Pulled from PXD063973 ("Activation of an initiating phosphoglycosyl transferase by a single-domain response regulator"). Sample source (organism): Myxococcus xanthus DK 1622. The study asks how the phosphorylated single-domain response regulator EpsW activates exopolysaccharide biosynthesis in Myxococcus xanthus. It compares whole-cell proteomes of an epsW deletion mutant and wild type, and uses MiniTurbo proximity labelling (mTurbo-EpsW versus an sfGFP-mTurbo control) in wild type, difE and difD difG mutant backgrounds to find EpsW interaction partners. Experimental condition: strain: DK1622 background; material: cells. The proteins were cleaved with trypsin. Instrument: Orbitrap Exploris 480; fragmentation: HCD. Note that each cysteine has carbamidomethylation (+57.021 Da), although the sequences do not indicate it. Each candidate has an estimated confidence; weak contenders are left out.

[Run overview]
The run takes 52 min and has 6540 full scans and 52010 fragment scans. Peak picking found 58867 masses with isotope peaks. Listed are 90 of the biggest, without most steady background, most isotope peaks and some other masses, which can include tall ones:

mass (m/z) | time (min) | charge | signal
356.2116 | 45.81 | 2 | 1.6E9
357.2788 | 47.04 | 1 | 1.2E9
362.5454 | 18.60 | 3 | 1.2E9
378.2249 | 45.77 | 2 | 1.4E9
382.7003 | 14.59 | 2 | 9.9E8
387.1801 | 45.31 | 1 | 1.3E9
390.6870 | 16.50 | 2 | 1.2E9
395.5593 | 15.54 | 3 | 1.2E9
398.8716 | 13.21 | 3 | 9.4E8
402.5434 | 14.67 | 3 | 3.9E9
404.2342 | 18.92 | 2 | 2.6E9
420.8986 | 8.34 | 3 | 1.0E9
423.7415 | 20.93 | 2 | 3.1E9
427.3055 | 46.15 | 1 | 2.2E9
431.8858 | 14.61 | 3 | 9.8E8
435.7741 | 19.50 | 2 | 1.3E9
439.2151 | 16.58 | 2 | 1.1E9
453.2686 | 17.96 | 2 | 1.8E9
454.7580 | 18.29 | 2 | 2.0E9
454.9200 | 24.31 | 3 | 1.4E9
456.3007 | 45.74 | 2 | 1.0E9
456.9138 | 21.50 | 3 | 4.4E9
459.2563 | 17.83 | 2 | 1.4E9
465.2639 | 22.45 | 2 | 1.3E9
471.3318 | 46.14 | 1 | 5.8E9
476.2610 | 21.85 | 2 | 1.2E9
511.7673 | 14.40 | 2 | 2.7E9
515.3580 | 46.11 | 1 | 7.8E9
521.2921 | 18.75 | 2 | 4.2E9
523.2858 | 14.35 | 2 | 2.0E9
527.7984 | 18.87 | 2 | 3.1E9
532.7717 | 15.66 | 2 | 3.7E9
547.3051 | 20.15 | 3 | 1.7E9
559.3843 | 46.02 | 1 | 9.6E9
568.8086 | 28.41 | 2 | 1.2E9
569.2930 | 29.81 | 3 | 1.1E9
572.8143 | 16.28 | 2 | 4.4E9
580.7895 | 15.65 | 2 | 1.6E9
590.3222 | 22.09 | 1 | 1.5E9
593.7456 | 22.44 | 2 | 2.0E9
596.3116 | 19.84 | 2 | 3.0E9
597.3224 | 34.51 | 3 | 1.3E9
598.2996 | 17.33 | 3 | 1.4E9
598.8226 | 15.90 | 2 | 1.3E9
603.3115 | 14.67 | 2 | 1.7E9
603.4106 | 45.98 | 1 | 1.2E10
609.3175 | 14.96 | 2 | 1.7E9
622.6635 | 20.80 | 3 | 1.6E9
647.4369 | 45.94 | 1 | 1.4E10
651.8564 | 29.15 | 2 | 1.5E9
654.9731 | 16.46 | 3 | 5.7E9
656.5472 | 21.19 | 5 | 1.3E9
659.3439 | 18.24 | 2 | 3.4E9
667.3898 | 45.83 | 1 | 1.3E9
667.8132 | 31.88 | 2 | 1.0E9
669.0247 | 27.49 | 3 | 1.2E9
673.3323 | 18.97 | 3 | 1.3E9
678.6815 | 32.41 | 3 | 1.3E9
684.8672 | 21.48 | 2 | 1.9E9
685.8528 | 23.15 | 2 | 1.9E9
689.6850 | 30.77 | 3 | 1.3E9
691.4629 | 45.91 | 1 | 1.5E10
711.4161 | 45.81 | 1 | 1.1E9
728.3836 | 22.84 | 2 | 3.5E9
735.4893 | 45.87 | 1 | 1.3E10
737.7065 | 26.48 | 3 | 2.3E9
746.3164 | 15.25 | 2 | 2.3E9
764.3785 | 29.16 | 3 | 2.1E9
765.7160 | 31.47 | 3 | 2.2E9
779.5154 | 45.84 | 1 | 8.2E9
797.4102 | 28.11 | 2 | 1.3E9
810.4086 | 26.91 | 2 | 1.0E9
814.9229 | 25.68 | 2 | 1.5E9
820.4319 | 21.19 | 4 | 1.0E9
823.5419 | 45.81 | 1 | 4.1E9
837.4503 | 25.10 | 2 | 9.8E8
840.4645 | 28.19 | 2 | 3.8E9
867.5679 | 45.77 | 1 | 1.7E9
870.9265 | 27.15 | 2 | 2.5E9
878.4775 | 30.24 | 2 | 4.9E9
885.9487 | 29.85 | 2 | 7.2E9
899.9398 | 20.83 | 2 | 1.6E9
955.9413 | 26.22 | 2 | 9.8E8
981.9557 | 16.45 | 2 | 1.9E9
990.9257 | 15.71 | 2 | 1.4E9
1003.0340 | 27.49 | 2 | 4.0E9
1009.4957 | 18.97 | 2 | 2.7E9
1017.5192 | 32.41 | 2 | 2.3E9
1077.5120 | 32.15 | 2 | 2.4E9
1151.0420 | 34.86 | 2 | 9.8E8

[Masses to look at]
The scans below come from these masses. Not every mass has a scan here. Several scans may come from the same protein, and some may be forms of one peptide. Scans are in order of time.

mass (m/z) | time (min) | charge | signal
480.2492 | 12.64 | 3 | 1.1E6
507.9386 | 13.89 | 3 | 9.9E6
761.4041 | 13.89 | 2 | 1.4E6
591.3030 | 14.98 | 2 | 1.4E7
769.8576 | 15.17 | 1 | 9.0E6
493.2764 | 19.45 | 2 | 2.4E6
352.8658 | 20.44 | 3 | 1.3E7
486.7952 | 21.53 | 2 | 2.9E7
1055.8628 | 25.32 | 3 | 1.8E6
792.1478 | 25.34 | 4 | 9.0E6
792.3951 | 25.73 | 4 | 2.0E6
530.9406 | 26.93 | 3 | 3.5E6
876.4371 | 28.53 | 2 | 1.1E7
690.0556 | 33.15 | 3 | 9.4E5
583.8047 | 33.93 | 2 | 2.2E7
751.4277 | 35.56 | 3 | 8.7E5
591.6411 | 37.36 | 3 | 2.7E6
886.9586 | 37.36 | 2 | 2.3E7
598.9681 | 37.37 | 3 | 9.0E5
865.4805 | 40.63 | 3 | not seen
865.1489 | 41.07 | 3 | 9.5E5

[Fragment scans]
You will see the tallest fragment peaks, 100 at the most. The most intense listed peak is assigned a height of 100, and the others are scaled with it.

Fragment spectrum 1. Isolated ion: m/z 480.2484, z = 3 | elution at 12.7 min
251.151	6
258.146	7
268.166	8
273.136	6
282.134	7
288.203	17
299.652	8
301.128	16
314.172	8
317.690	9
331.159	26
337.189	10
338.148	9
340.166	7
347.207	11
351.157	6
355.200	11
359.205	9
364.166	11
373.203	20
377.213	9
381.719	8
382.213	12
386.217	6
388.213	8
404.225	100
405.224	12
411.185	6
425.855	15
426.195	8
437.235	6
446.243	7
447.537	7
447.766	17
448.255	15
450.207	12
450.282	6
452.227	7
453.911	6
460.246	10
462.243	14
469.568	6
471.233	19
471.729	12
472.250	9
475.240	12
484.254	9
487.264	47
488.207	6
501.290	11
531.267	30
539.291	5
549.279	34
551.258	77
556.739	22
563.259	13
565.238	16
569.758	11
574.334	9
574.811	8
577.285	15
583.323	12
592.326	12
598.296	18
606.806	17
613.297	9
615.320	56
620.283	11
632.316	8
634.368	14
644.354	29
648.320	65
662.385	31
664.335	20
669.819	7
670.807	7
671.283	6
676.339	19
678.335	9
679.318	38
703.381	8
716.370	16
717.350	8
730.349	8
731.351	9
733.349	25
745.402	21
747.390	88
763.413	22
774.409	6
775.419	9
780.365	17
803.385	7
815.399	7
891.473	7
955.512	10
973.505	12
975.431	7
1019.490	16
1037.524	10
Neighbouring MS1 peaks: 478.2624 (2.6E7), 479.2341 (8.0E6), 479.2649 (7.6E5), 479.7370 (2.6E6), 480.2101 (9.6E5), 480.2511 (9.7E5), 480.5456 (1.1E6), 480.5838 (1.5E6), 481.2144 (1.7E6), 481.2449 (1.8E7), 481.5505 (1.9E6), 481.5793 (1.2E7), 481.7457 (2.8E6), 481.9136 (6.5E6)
Annotation: 763.413 y(6), 745.402 y(6)-H2O, 664.335 y(5), 373.203 y(6)-H2O²⁺, 676.339 b(6), 563.259 b(5), 382.213 y(6)²⁺, 775.419 b(7), 338.148 b(3), 388.213 b(7)²⁺, 258.146 y(2)-H2O, 282.134 b(5)²⁺
Rank 1: HEAPQLVMEKEK
Confidence in the match: probable
From: ATP-dependent Clp protease ATP-binding subunit ClpX (clpX, Q1D541)
Looks chimeric with: DVVAEATEK, charge 2, m/z 481.24; its peaks: 314.172 b(3), 577.285 y(5), 648.320 y(6), 747.390 y(7)

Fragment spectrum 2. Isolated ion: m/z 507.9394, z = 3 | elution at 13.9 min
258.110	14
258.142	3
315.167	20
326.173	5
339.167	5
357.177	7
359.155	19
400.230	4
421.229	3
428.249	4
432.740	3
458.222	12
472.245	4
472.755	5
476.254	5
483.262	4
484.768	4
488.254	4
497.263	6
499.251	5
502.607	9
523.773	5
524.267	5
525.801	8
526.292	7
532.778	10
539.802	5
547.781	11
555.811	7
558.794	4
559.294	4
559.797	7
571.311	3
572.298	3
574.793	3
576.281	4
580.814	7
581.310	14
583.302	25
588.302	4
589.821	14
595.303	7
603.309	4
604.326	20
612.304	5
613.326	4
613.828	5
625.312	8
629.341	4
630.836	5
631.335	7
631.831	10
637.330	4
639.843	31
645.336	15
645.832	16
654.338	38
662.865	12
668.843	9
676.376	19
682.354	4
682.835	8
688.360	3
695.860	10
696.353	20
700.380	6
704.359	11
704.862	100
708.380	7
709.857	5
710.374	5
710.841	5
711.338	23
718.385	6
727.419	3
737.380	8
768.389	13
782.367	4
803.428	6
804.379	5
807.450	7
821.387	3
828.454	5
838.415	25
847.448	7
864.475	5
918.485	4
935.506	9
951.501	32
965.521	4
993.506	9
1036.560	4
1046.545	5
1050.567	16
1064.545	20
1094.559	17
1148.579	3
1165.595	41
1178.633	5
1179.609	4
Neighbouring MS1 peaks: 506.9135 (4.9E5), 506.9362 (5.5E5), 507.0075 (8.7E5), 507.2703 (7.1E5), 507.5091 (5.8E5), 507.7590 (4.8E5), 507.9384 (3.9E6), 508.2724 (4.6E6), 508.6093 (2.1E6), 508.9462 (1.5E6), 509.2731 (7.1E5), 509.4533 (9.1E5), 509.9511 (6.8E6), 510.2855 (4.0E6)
Annotation: 704.862 y(12)²⁺, 654.338 y(11)²⁺, 951.501 y(8), 639.843 b(11)²⁺, 838.415 y(7), 604.326 b(10)²⁺, 315.167 y(3), 696.353 y(12)-NH3²⁺, 359.155 TEQ internal, 645.832 y(11)-NH3²⁺, 1050.567 y(9), 645.336 y(11)-H2O²⁺, 589.821 y(10)²⁺, 258.110 EQ internal, 581.310 y(10)-NH3²⁺, 458.222 TEQV internal, 695.860 y(12)-H2O²⁺, 631.831 b(11)-NH3²⁺ 13C, 737.380 y(6), 580.814 y(10)-H2O²⁺, 631.335 b(11)-NH3²⁺, 357.177 EQV internal, 326.173 b(3)-H2O, 339.167 EQV-H2O internal, 630.836 b(11)-H2O²⁺, 476.254 y(8)²⁺, 1178.633 y(10), 539.802 b(9)²⁺, 472.245 b(4), 821.387 y(7)-NH3, 688.360 b(12)²⁺, 571.311 b(5)
Rank 1: ITEQVITRHEAPQ
Confidence in the match: confident
From: ATP-dependent Clp protease ATP-binding subunit ClpX (clpX, Q1D541)

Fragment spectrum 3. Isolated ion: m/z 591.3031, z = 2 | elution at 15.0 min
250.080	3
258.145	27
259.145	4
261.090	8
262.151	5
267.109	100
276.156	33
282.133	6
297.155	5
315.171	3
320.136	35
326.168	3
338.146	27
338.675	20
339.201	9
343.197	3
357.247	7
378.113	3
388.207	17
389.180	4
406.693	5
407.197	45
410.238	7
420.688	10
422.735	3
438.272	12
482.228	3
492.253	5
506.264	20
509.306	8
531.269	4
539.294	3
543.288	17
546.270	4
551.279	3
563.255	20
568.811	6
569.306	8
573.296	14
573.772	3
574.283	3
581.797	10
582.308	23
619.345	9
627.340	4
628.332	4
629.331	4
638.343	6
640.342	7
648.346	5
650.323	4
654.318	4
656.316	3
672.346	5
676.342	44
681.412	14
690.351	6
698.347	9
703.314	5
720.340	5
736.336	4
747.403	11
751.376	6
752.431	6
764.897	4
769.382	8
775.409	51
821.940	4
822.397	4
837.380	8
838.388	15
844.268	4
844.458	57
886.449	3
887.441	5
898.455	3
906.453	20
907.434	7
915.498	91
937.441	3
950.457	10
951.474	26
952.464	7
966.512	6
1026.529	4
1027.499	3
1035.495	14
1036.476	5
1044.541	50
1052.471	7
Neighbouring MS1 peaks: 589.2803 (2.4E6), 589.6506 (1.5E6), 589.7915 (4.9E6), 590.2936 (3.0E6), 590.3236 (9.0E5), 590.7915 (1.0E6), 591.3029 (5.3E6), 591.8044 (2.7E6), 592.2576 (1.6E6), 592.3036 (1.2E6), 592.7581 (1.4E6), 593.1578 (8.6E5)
Relative to scan 1, the neutral mass is about 257.13 Da lighter. The peaks in common include scan 1's b(3), b(5), b(5)²⁺, b(6), b(7) and b(7)²⁺. Moved by the same mass: scan 1's y(5) to 407.197 (y(3) here).
Annotation: 267.109 b(2), 915.498 y(8), 844.458 y(7), 775.409 b(7), 1044.541 y(9), 407.197 y(3), 676.342 b(6), 320.136 b(3)-H2O, 276.156 y(2), 338.146 b(3), 258.145 y(2)-H2O, 506.264 y(4), 338.675 b(6)²⁺, 563.255 b(5), 906.453 b(8), 388.207 b(7)²⁺, 1035.495 b(9), 438.272 PQLV internal, 747.403 y(6), 619.345 y(5), 339.201 PQL internal, 261.090 ME internal, 410.238 APQL internal, 282.133 b(5)²⁺, 648.346 a(6), 297.155 APQ internal, 1026.529 y(9)-H2O, 422.735 y(7)²⁺
Rank 1: HEAPQLVMEK
Confidence in the match: confident
From: ATP-dependent Clp protease ATP-binding subunit ClpX (clpX, Q1D541)
Looks chimeric with: MDDATFQEAR, charge 2, m/z 592.26; its peaks: 650.323 y(5), 751.376 y(6), 937.441 y(8), 1052.471 y(9)

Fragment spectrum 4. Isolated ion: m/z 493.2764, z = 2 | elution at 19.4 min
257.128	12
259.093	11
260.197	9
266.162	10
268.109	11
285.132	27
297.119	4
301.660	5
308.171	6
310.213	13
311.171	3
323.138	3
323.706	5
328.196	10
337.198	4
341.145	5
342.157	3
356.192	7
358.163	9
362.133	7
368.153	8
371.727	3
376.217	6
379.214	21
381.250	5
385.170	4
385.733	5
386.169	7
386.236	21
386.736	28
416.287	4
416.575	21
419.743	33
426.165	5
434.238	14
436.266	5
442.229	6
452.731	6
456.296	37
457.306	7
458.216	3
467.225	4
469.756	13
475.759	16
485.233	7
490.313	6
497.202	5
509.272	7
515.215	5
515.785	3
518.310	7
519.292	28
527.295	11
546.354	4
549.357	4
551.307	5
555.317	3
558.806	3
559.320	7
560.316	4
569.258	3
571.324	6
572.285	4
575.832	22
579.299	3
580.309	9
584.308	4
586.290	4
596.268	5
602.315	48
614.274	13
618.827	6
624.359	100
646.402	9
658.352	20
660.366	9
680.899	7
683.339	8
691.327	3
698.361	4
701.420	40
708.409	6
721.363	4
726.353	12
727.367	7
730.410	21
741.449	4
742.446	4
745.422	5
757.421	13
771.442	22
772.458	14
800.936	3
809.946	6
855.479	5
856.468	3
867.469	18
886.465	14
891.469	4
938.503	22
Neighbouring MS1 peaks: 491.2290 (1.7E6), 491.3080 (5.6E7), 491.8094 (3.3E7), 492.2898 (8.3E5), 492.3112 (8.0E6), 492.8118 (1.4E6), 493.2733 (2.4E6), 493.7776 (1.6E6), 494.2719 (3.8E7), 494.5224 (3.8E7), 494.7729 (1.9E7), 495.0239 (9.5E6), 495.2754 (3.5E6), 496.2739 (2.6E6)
Annotation: 701.420 y(7), 419.743 y(8)²⁺, 285.132 b(2), 726.353 b(7), 266.162 y(5)²⁺, 260.197 y(2), 416.287 y(4), 698.361 a(7), 342.157 b(3)
Rank 1: FHGIDGVIK
Confidence in the match: likely
From: ATP-dependent Clp protease ATP-binding subunit ClpX (clpX, Q1D541), if the peptide is right

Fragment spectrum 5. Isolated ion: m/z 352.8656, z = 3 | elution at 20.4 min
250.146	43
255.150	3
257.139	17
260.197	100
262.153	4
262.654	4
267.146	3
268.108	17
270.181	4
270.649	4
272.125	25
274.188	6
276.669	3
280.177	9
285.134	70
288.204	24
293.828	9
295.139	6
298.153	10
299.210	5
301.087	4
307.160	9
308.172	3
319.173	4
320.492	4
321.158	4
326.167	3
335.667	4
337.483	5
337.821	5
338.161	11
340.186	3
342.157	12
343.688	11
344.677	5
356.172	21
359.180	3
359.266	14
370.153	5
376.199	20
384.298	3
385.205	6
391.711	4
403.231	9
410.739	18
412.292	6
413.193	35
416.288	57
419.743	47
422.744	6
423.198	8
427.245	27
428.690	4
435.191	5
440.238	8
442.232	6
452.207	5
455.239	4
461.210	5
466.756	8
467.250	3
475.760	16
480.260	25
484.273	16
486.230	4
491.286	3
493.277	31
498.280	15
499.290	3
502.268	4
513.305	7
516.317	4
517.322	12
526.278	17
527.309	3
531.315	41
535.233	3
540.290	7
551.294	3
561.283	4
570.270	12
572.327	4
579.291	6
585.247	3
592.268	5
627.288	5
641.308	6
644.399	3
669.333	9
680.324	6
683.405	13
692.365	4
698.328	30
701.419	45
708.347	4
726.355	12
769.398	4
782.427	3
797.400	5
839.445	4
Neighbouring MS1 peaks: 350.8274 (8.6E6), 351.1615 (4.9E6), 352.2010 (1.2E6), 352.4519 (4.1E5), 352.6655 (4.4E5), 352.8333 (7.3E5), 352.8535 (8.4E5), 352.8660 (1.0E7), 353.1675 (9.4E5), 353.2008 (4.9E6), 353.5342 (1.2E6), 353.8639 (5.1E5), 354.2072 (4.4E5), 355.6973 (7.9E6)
Annotation: 260.197 y(2), 285.134 FH internal, 416.288 y(4), 419.743 y(8)²⁺, 701.419 y(7), 531.315 y(5), 413.193 b(4), 493.277 y(9)²⁺, 698.328 b(7), 272.125 DGV internal, 356.172 b(3), 410.739 y(8)-H2O²⁺, 526.278 b(5), 257.139 FH-CO internal, 484.273 y(9)-H2O²⁺, 498.280 a(5), 359.266 y(3), 683.405 y(7)-H2O, 342.157 FHG internal, 338.161 b(3)-H2O, 423.198 HGID internal, 513.305 y(5)-H2O, 641.308 b(6), 797.400 b(8), 321.158 b(6)²⁺, 270.181 GVI internal, 769.398 a(8), 455.239 FHGI internal, 308.172 HGI internal, 644.399 y(6)
Rank 1: AFHGIDGVIK
Confidence in the match: confident
From: ATP-dependent Clp protease ATP-binding subunit ClpX (clpX, Q1D541)

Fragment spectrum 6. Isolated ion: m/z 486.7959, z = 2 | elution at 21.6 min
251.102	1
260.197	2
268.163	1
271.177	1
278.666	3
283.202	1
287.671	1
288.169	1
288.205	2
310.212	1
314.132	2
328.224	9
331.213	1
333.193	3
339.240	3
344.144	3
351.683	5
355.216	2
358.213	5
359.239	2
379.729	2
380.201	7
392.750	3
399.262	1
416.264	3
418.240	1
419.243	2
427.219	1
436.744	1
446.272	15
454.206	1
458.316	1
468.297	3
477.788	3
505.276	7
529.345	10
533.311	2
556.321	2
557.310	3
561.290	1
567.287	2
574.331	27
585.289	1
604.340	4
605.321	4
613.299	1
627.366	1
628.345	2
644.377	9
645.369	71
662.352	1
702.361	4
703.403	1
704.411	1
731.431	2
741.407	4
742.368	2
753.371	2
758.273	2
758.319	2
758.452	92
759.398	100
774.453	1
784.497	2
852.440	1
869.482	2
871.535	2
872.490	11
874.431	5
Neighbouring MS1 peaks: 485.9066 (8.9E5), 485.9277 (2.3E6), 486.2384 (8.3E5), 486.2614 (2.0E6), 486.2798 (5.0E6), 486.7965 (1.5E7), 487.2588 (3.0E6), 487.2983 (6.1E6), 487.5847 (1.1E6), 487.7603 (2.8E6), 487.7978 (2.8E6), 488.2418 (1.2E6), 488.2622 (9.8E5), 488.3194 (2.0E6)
Annotation: 758.452 y(7), 645.369 y(6), 574.331 y(5), 446.272 y(4), 328.224 b(3), 477.788 parent-H2O²⁺, 278.666 y(5)-H2O²⁺, 557.310 y(5)-NH3, 556.321 y(5)-H2O, 871.535 y(8), 379.729 y(7)²⁺, 628.345 y(6)-NH3, 359.239 y(3), 287.671 y(5)²⁺, 310.212 b(3)-H2O, 399.262 b(4)
Rank 1: TLLAQSLAR
Confidence in the match: probable
From: ATP-dependent Clp protease ATP-binding subunit ClpX (clpX, Q1D541)

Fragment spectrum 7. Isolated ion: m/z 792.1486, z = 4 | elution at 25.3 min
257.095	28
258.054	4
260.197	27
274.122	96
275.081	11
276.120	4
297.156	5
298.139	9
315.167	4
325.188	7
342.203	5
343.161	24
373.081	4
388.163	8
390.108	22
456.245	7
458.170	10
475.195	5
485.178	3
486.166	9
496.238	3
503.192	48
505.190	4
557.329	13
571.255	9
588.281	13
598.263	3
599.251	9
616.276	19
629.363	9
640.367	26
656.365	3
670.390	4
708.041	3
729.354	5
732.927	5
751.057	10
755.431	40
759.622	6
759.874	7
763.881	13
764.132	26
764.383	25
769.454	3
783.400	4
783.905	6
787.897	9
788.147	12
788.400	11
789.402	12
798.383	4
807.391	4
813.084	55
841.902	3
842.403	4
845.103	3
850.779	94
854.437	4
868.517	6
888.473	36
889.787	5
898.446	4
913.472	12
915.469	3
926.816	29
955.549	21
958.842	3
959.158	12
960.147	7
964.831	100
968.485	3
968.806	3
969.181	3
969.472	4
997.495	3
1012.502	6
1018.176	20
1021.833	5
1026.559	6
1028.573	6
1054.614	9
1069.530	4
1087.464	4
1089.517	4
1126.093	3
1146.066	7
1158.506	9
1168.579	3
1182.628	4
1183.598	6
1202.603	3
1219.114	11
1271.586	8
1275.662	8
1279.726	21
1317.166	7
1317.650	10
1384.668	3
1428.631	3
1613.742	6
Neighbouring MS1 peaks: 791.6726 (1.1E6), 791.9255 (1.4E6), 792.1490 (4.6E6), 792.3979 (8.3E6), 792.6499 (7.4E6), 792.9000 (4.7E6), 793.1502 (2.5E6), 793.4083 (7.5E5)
Annotation: 964.831 y(26)³⁺, 274.122 b(2), 850.779 y(23)³⁺, 813.084 y(22)³⁺, 503.192 b(4), 755.431 y(7), 888.473 y(24)³⁺, 926.816 y(25)³⁺, 260.197 y(2), 764.132 y(27)⁴⁺ 13C, 640.367 y(12)²⁺, 764.383 y(27)⁴⁺ 13C2, 343.161 NDI internal, 390.108 CND internal, 955.549 y(9), 1279.726 y(12), 1018.176 y(27)³⁺, 616.276 b(5), 763.881 y(27)⁴⁺, 588.281 a(5), 557.329 y(5), 789.402 y(21)³⁺, 788.147 parent-NH3⁴⁺ 13C, 1219.114 y(22)²⁺, 788.400 parent-NH3⁴⁺ 13C2, 275.081 CN internal, 751.057 y(20)³⁺, 486.166 b(4)-NH3, 1054.614 y(10), 298.139 PAE internal, 599.251 b(5)-NH3, 1158.506 b(10), 787.897 parent-NH3⁴⁺, 388.163 b(3), 1275.662 y(23)²⁺, 456.245 NDII internal, 325.188 PQV internal, 1183.598 y(21)²⁺, 868.517 y(8), 732.927 y(14)²⁺, 729.354 b(6), 475.195 a(4), 297.156 EGK-H2O internal, 342.203 DII internal, 969.472 b(26)³⁺, 315.167 EGK internal, 485.178 b(4)-H2O, 598.263 b(5)-H2O, 708.041 y(19)³⁺, 1126.093 y(20)²⁺, 496.238 PTPAE internal
Rank 1: LCNDIIADENEREEGKPQVSLPTPAEIK
Confidence in the match: confident
From: ATP-dependent Clp protease ATP-binding subunit ClpX (clpX, Q1D541)

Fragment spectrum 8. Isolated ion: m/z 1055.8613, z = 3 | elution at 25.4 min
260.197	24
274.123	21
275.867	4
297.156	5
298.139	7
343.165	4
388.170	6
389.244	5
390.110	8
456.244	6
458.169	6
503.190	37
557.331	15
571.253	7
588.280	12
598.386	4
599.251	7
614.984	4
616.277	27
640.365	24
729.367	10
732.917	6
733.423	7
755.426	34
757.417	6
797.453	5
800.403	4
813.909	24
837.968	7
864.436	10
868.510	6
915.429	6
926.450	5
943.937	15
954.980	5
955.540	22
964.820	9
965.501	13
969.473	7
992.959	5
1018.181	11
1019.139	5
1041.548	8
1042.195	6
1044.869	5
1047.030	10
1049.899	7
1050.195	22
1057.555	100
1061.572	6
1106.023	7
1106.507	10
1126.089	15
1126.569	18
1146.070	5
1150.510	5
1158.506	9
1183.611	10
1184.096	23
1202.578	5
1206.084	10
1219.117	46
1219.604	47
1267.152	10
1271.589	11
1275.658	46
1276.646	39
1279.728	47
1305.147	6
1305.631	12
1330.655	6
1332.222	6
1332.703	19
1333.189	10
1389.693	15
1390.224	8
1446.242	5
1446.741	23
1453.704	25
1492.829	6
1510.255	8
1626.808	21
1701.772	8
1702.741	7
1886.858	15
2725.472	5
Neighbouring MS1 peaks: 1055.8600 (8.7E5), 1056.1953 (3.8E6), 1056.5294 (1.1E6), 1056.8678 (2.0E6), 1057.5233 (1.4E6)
Same neutral mass as scan 7, in a different charge state and at about the same time. Shared peaks include that scan's y(9), y(12), y(12)²⁺, y(14)²⁺, y(20)²⁺, y(21)²⁺, y(22)²⁺ and y(23)²⁺.
Annotation: 1279.728 y(12), 1219.117 y(22)²⁺, 1275.658 y(23)²⁺, 503.190 b(4), 755.426 y(7), 616.277 b(5), 1453.704 b(26)²⁺, 260.197 y(2), 640.365 y(12)²⁺, 1446.741 y(26)²⁺, 1050.195 parent-NH3³⁺, 955.540 y(9), 274.123 b(2), 1126.089 y(20)²⁺, 1389.693 y(25)²⁺, 1886.858 b(16), 943.937 b(16)²⁺, 557.331 y(5), 588.280 a(5), 1183.611 y(21)²⁺, 1206.084 b(21)²⁺, 729.367 b(6), 1267.152 y(23)-NH3²⁺, 1158.506 b(10), 390.110 CND internal, 1510.255 b(27)²⁺, 1701.772 b(14), 298.139 PAE internal, 733.423 y(14)²⁺ 13C, 599.251 b(5)-NH3, 1106.023 b(19)²⁺, 1061.572 y(19)²⁺, 868.510 y(8), 388.170 b(3), 915.429 b(8), 732.917 y(14)²⁺, 1332.222 y(24)²⁺, 456.244 NDII internal, 1305.147 b(23)²⁺, 797.453 y(15)²⁺, 389.244 y(3), 343.165 NDI internal, 800.403 b(7)
Rank 1: LCNDIIADENEREEGKPQVSLPTPAEIK
Confidence in the match: confident
From: ATP-dependent Clp protease ATP-binding subunit ClpX (clpX, Q1D541)

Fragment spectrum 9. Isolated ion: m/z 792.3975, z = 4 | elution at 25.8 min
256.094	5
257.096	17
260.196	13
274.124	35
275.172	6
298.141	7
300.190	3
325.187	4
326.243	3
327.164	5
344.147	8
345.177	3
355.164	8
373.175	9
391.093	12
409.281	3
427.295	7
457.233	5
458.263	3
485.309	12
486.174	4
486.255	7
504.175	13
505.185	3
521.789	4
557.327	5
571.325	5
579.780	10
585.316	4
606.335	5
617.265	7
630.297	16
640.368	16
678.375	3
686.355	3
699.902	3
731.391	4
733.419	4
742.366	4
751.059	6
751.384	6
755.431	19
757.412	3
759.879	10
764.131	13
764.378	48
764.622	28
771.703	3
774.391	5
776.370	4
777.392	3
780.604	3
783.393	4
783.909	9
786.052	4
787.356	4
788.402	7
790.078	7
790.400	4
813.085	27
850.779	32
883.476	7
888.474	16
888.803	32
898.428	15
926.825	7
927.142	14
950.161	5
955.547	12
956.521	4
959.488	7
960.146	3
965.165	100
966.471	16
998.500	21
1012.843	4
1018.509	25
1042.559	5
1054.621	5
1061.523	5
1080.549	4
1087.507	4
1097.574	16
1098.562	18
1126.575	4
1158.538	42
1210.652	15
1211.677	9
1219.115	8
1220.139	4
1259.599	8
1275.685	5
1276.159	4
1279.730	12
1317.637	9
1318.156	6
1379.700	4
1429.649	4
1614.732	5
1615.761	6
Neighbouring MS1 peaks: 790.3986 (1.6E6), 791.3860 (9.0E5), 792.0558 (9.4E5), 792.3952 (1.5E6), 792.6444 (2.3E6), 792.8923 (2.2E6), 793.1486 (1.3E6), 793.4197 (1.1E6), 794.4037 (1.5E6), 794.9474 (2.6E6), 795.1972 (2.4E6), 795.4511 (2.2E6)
Relative to scan 7, this peptide measures about 1.00 Da heavier. Shared peaks include scan 7's y(12)²⁺, y(20)³⁺, y(22)²⁺, y(22)³⁺, y(23)²⁺, y(23)³⁺, y(24)³⁺ and y(25)³⁺. Shifted by that mass, divided by the ion's charge: scan 7's b(4) to 504.175, b(5) to 617.265, y(26)³⁺ to 965.165, y(27)³⁺ to 1018.509, y(27)⁴⁺ to 764.131.
Annotation: 965.165 y(26)³⁺, 274.124 b(2), 850.779 y(23)³⁺, 888.803 y(24)³⁺ 13C, 813.085 y(22)³⁺, 1018.509 y(27)³⁺, 755.431 y(7), 640.368 y(12)²⁺, 888.474 y(24)³⁺, 764.131 y(27)⁴⁺, 504.175 b(4), 260.196 y(2), 1279.730 y(12), 955.547 y(9), 391.093 CN(+0.98)D internal, 344.147 N(+0.98)DI internal, 1219.115 y(22)²⁺, 926.825 y(25)³⁺, 617.265 b(5), 298.141 PAE internal, 751.059 y(20)³⁺, 457.233 N(+0.98)DII internal, 557.327 y(5), 1054.621 y(10), 1275.685 y(23)²⁺, 325.187 PQV internal, 787.356 b(13)²⁺, 486.174 b(4)-H2O
Rank 1: LCN(+0.98)DIIADENEREEGKPQVSLPTPAEIK
Confidence in the match: probable
From: ATP-dependent Clp protease ATP-binding subunit ClpX (clpX, Q1D541)

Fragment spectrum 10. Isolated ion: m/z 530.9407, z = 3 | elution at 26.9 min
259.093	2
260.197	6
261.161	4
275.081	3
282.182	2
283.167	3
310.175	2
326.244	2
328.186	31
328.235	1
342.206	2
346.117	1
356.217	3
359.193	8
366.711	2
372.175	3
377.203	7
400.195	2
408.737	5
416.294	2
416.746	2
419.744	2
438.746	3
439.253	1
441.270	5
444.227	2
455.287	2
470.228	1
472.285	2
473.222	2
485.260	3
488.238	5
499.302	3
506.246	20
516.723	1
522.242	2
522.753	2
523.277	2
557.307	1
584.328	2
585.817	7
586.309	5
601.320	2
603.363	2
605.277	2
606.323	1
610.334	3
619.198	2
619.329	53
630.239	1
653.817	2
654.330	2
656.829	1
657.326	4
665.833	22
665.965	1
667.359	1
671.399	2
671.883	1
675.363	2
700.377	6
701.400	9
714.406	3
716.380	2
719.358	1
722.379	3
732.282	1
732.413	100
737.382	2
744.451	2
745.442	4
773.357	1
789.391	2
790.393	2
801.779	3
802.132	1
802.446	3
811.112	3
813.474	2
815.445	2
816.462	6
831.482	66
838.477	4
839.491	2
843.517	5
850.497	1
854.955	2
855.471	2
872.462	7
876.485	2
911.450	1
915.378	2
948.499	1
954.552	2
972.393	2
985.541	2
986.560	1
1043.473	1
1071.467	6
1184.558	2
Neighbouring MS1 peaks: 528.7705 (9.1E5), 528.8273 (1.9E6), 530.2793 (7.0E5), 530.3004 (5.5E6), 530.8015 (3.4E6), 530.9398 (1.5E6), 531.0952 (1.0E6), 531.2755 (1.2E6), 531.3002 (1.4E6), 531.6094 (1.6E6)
Compared with scan 5, this peptide measures about 534.23 Da heavier. Recurring here: that scan's y(2), y(4) and y(8)²⁺.
Annotation: 665.833 y(13)²⁺, 585.817 y(12)²⁺, 260.197 y(2), 838.477 y(8), 261.161 b(2), 657.326 y(13)-NH3²⁺, 722.379 y(14)²⁺, 419.744 y(8)²⁺, 416.294 y(4), 444.227 y(13)³⁺, 342.206 y(7)-H2O²⁺, 985.541 y(9), 656.829 y(13)-H2O²⁺, 557.307 y(11)²⁺
Rank 1: FICGGAFHGIDGVIK
Confidence in the match: probable
From: ATP-dependent Clp protease ATP-binding subunit ClpX (clpX, Q1D541)

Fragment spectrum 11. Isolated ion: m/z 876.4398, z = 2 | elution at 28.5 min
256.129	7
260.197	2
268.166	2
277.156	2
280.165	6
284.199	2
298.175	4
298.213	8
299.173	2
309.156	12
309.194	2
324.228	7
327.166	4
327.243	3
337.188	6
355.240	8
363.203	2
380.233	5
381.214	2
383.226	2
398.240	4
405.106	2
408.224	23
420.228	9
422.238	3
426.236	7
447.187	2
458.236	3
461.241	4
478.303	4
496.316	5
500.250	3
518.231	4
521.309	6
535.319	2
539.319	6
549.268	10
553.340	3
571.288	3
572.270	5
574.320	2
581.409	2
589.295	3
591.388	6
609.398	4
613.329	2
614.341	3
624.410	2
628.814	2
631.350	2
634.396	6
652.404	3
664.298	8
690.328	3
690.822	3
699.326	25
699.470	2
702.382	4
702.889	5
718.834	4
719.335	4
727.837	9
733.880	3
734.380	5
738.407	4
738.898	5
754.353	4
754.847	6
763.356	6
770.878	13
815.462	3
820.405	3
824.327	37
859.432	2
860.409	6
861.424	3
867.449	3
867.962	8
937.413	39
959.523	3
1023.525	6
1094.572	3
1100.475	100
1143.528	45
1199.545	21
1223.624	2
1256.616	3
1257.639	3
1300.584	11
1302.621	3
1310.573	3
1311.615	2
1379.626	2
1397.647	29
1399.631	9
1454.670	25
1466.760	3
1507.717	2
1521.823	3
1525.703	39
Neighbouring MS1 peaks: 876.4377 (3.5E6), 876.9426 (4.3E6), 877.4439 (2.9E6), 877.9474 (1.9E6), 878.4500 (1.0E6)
Annotation: 1100.475 y(8), 1525.703 y(13), 937.413 y(7), 824.327 y(6), 1397.647 y(11), 1454.670 y(12), 699.326 y(11)²⁺, 1199.545 y(9), 1300.584 y(10), 549.268 y(4), 420.228 y(3), 727.837 y(12)²⁺, 664.298 y(5), 298.213 b(3), 256.129 GPT internal, 634.396 b(7)-H2O, 763.356 y(13)²⁺, 754.847 y(13)-NH3²⁺, 280.165 PTV-H2O internal, 754.353 y(13)-H2O²⁺, 327.166 AGPT internal, 461.241 PTVY internal, 719.335 y(12)-H2O²⁺ 13C, 718.834 y(12)-H2O²⁺, 298.175 PTV internal, 652.404 b(7), 815.462 b(8), 690.328 y(11)-H2O²⁺, 553.340 b(6), 535.319 b(6)-H2O, 260.197 y(2), 574.320 PTVYI internal, 624.410 a(7), 1379.626 y(11)-H2O, 277.156 YI internal, 405.106 CDE internal
Rank 1: LIAGPTVYICDECIK
Confidence in the match: confident
From: ATP-dependent Clp protease ATP-binding subunit ClpX (clpX, Q1D541)

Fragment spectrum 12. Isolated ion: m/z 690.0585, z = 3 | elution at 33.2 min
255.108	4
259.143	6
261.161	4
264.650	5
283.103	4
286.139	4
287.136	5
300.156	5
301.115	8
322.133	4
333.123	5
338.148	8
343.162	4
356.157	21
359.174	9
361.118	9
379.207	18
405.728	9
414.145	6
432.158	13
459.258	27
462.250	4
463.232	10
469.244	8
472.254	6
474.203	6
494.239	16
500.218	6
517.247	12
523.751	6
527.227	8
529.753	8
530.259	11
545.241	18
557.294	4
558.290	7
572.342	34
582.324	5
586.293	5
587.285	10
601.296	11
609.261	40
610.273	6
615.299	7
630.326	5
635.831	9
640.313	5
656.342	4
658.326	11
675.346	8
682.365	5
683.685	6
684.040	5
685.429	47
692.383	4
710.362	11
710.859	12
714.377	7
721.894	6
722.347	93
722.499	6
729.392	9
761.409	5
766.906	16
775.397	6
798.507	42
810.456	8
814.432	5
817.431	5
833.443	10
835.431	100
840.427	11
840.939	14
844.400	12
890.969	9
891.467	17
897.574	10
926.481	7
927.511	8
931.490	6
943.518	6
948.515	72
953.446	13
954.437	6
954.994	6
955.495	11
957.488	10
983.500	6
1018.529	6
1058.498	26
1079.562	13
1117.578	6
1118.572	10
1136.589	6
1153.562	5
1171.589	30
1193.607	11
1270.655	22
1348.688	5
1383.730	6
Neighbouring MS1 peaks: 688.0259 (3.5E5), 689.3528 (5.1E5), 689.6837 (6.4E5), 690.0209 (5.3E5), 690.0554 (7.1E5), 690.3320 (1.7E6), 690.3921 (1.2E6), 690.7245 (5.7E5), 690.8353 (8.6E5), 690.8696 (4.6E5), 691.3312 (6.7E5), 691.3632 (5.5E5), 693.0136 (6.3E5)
Annotation: 685.429 y(6), 798.507 y(7), 572.342 y(5), 1171.589 b(10), 459.258 y(4), 1058.498 b(9), 1270.655 b(11), 897.574 y(8), 463.232 b(8)-H2O²⁺, 635.831 b(11)²⁺, 529.753 b(9)²⁺, 927.511 y(16)²⁺, 1383.730 b(12), 586.293 b(10)²⁺, 814.432 b(7), 1153.562 b(10)-H2O, 684.040 parent-H2O³⁺, 692.383 b(12)²⁺, 343.162 LND internal, 557.294 b(5)
Rank 1: TLNDLKEEDLVIILSQPK
Confidence in the match: confident
From: ATP-dependent Clp protease ATP-binding subunit ClpX (clpX, Q1D541)

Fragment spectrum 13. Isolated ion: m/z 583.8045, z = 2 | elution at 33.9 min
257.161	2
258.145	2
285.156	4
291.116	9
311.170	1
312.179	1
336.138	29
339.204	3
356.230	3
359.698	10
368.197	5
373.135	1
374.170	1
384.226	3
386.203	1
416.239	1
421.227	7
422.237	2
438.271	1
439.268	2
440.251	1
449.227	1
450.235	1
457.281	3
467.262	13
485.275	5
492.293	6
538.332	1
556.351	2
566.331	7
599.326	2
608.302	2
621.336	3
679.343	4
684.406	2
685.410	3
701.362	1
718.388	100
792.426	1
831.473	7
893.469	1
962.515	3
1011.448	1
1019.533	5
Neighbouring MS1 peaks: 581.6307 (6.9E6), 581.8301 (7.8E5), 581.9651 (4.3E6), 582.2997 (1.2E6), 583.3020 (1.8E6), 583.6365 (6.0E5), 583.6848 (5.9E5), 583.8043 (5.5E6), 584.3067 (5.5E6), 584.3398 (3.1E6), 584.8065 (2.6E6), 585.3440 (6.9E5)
Annotation: 718.388 y(6), 336.138 b(3), 359.698 y(6)²⁺, 831.473 y(7), 492.293 y(4), 1019.533 y(9), 621.336 y(5), 962.515 y(8), 374.170 PEF internal, 416.239 y(7)²⁺, 701.362 y(6)-NH3, 311.170 y(5)²⁺
Rank 1: FGMIPEFIGR
Confidence in the match: confident
From: ATP-dependent Clp protease ATP-binding subunit ClpX (clpX, Q1D541)
Looks chimeric with: AVNEEIAQTLAAFDQK, charge 3, m/z 583.30; its peaks: 285.156 b(3), 608.302 y(5), 679.343 y(6), 792.426 y(7), 893.469 y(8)

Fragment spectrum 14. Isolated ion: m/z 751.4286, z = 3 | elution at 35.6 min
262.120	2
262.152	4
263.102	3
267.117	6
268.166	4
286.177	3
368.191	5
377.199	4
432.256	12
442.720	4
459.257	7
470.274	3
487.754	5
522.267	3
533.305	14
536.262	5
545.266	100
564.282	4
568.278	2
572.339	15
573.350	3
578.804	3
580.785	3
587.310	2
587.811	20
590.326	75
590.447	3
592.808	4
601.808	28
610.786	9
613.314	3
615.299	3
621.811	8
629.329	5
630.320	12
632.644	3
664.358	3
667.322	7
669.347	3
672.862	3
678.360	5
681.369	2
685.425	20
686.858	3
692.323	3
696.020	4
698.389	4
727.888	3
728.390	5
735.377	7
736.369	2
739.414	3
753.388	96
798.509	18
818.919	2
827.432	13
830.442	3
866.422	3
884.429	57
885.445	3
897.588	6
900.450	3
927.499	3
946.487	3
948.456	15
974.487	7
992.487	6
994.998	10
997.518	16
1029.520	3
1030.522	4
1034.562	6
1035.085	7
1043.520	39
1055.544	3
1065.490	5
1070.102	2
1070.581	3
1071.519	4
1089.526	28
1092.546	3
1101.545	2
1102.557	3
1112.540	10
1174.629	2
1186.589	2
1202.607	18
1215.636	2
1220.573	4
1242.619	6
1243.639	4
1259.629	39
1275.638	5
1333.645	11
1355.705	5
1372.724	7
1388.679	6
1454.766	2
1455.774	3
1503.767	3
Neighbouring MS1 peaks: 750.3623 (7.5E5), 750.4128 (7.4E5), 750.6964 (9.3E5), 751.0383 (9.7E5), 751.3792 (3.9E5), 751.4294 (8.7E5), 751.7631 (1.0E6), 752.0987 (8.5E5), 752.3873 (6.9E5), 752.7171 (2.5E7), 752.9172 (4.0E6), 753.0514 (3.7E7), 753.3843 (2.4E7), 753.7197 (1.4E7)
Relative to scan 12, this peptide measures about 184.11 Da heavier. Shared peaks include scan 12's y(4), y(5), y(6), y(7), y(8) and y(16)²⁺. Shifted by that mass, divided by the ion's charge: that scan's b(9) to 1242.619 (b(11) here), b(9)²⁺ to 621.811 (b(11)²⁺ here), b(10) to 1355.705 (b(12) here), b(10)²⁺ to 678.360 (b(12)²⁺ here), b(11) to 1454.766 (b(13) here).
Annotation: 685.425 y(6), 798.509 y(7), 572.339 y(5), 621.811 b(11)²⁺, 459.257 y(4), 1242.619 b(11), 897.588 y(8), 1034.562 y(18)²⁺, 678.360 b(12)²⁺, 728.390 b(13)²⁺ 13C, 1355.705 b(12), 268.166 b(3)-H2O, 669.347 b(12)-H2O²⁺, 286.177 b(3), 727.888 b(13)²⁺, 1455.774 b(13) 13C, 927.499 y(16)²⁺, 1070.102 y(19)²⁺, 1454.766 b(13)
Rank 1: IATLNDLKEEDLVIILSQPK
Confidence in the match: probable
From: ATP-dependent Clp protease ATP-binding subunit ClpX (clpX, Q1D541)

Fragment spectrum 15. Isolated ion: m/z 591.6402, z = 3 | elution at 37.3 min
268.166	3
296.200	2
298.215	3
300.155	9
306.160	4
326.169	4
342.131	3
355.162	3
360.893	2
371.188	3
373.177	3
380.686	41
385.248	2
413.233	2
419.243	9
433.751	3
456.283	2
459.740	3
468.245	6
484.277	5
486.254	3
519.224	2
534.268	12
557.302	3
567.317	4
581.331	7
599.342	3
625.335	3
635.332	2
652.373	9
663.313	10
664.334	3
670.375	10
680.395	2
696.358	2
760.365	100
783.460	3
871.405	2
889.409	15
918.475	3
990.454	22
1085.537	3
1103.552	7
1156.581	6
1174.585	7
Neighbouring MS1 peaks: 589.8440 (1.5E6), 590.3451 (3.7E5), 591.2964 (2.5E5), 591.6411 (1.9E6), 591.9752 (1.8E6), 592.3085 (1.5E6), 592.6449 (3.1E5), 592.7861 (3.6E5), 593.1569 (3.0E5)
Annotation: 760.365 y(6), 380.686 y(6)²⁺, 990.454 y(8), 889.409 y(7), 534.268 y(4), 663.313 y(5), 670.375 b(7), 300.155 GEL internal, 652.373 b(7)-H2O, 419.243 y(3), 1103.552 y(9), 581.331 b(6)-H2O, 1174.585 y(10), 468.245 b(5)-H2O, 1156.581 y(10)-H2O, 306.160 y(2), 298.215 LLA internal, 1085.537 y(9)-H2O, 599.342 b(6), 486.254 b(5), 373.177 b(4), 355.162 b(4)-H2O, 783.460 b(8), 342.131 PED internal, 871.405 y(7)-H2O, 635.332 y(11)-H2O²⁺
Rank 1: SVGELLALTEPEDLMR
Confidence in the match: confident
From: ATP-dependent Clp protease ATP-binding subunit ClpX (clpX, Q1D541)

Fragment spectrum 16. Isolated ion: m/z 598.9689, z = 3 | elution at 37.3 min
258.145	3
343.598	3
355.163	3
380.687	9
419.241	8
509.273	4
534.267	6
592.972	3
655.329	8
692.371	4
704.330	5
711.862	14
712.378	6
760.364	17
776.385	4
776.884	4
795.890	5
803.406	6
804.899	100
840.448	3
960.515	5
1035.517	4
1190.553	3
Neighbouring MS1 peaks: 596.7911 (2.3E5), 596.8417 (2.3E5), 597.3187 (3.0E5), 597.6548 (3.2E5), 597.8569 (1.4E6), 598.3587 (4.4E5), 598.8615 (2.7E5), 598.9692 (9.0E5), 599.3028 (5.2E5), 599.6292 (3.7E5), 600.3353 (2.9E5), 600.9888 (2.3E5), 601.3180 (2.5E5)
Annotation: 804.899 y(14)²⁺, 760.364 y(6), 711.862 y(12)²⁺, 380.687 y(6)²⁺, 419.241 y(3), 655.329 y(11)²⁺, 534.267 y(4), 795.890 y(14)-H2O²⁺, 776.884 y(13)²⁺ 13C, 1035.517 b(10), 776.385 y(13)²⁺, 355.163 b(4)-H2O, 592.972 parent-H2O³⁺
Rank 1: SVGELLALTEPEDLMR and a sodium ion in place of a proton (+21.982 Da), position not fixed by the fragments
Confidence in the match: possible
From: ATP-dependent Clp protease ATP-binding subunit ClpX (clpX, Q1D541), if the peptide is right

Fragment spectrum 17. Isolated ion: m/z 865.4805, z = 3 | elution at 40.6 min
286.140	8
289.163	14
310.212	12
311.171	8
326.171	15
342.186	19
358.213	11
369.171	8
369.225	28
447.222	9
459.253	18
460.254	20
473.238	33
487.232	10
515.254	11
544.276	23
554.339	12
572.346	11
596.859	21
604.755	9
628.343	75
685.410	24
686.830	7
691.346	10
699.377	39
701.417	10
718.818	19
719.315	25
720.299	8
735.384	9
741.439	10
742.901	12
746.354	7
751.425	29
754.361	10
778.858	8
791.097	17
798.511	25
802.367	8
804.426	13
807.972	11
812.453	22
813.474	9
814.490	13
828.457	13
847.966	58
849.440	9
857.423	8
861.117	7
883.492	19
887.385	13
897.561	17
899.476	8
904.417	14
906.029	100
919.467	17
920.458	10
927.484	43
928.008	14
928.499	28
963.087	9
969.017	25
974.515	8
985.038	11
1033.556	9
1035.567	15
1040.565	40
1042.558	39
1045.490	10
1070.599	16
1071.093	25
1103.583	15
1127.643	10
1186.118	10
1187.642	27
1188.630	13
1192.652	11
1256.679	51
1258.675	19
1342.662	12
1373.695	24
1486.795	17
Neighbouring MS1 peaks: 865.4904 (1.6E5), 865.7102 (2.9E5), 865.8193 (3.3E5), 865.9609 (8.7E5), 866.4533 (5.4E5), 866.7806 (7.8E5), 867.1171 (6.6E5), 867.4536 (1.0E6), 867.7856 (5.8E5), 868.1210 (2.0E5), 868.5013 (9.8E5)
Against scan 14, the neutral mass is about 342.16 Da heavier. The peaks in common include scan 14's y(4), y(5) and y(7). Shifted by that mass, divided by the ion's charge: scan 14's b(12)²⁺ to 849.440 (b(15)²⁺ here).
Annotation: 1071.093 y(19)²⁺ 13C, 798.511 y(7), 342.186 b(3), 459.253 y(4), 1070.599 y(19)²⁺, 928.008 y(16)²⁺, 554.339 y(5)-H2O, 1192.652 y(21)²⁺, 572.346 y(5), 849.440 b(15)²⁺, 735.384 b(13)²⁺
Rank 1: LPMIATLN(+0.98)DLKEEDLVIILSQPK
Confidence in the match: possible
From: ATP-dependent Clp protease ATP-binding subunit ClpX (clpX, Q1D541), if the peptide is right

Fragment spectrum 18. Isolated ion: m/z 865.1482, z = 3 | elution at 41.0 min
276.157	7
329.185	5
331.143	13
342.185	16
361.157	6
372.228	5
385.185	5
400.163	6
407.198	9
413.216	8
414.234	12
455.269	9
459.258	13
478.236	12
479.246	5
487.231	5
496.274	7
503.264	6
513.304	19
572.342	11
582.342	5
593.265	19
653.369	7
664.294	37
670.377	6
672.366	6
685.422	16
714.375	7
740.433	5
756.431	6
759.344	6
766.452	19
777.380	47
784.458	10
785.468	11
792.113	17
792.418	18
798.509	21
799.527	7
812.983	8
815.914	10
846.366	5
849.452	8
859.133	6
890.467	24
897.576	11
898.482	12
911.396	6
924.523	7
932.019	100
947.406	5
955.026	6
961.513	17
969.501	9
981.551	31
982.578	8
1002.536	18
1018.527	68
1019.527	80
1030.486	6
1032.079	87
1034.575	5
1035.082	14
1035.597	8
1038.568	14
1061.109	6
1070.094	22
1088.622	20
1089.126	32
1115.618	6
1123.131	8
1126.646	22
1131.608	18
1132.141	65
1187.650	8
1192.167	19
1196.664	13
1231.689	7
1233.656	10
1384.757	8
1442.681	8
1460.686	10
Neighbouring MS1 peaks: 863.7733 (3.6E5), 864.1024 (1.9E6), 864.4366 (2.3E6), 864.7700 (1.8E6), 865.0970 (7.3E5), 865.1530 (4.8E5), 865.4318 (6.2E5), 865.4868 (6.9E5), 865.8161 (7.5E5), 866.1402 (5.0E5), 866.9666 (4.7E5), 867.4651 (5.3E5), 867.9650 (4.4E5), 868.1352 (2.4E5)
Compared with scan 14, the neutral mass is about 341.16 Da heavier. The peaks in common include scan 14's y(4), y(5), y(6), y(7), y(8), y(18)²⁺ and y(19)²⁺. Shifted by that mass, divided by the ion's charge: that scan's b(13)²⁺ to 898.482 (b(16)²⁺ here).
Annotation: 1126.646 y(20)²⁺, 1070.094 y(19)²⁺, 798.509 y(7), 1192.167 y(21)²⁺, 792.418 b(14)²⁺, 685.422 y(6), 342.185 b(3), 459.258 y(4), 898.482 b(16)²⁺, 572.342 y(5), 897.576 y(8), 455.269 b(4), 969.501 b(9), 812.983 y(14)²⁺, 1231.689 y(22)-H2O²⁺, 955.026 b(17)²⁺, 1061.109 y(19)-H2O²⁺, 670.377 b(12)²⁺, 756.431 y(13)²⁺, 740.433 b(7), 1034.575 y(18)²⁺, 372.228 y(3)
Rank 1: LPMIATLNDLKEEDLVIILSQPK
Confidence in the match: probable
From: ATP-dependent Clp protease ATP-binding subunit ClpX (clpX, Q1D541)

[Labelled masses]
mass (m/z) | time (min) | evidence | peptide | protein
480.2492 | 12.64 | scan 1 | HEAPQLVMEKEK | clpX
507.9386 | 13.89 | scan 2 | ITEQVITRHEAPQ | clpX
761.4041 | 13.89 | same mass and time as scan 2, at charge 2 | ITEQVITRHEAPQ | clpX
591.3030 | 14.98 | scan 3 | HEAPQLVMEK | clpX
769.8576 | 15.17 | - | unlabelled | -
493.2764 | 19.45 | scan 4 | FHGIDGVIK (uncertain) | clpX, if the peptide is right
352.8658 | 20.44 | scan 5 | AFHGIDGVIK | clpX
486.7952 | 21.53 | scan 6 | TLLAQSLAR | clpX
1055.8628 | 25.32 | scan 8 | LCNDIIADENEREEGKPQVSLPTPAEIK | clpX
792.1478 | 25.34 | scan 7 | LCNDIIADENEREEGKPQVSLPTPAEIK | clpX
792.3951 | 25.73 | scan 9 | LCN(+0.98)DIIADENEREEGKPQVSLPTPAEIK | clpX
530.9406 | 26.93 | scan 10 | FICGGAFHGIDGVIK | clpX
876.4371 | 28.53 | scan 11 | LIAGPTVYICDECIK | clpX
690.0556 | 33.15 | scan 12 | TLNDLKEEDLVIILSQPK | clpX
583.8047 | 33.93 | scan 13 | FGMIPEFIGR | clpX
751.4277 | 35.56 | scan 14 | IATLNDLKEEDLVIILSQPK | clpX
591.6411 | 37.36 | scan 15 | SVGELLALTEPEDLMR | clpX
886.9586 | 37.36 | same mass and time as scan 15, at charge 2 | SVGELLALTEPEDLMR | clpX
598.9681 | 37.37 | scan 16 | SVGELLALTEPEDLMR plus a sodium ion in place of a proton (+21.982 Da), site not determined (only a guess) | clpX, if the peptide is right
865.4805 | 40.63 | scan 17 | LPMIATLN(+0.98)DLKEEDLVIILSQPK (uncertain) | clpX, if the peptide is right
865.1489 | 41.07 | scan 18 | LPMIATLNDLKEEDLVIILSQPK | clpX

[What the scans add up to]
- Scans 1, 2, 3, 5, 6, 7, 8, 9, 10, 11, 12, 13, 14, 15 and 18: 13 peptides of ATP-dependent Clp protease ATP-binding subunit ClpX (clpX, Q1D541). These scans cover residues 24-66, 133-141, 252-266, 287-335 and 403-422 of its 425 residues. Scans 4, 16 and 17 may belong here too.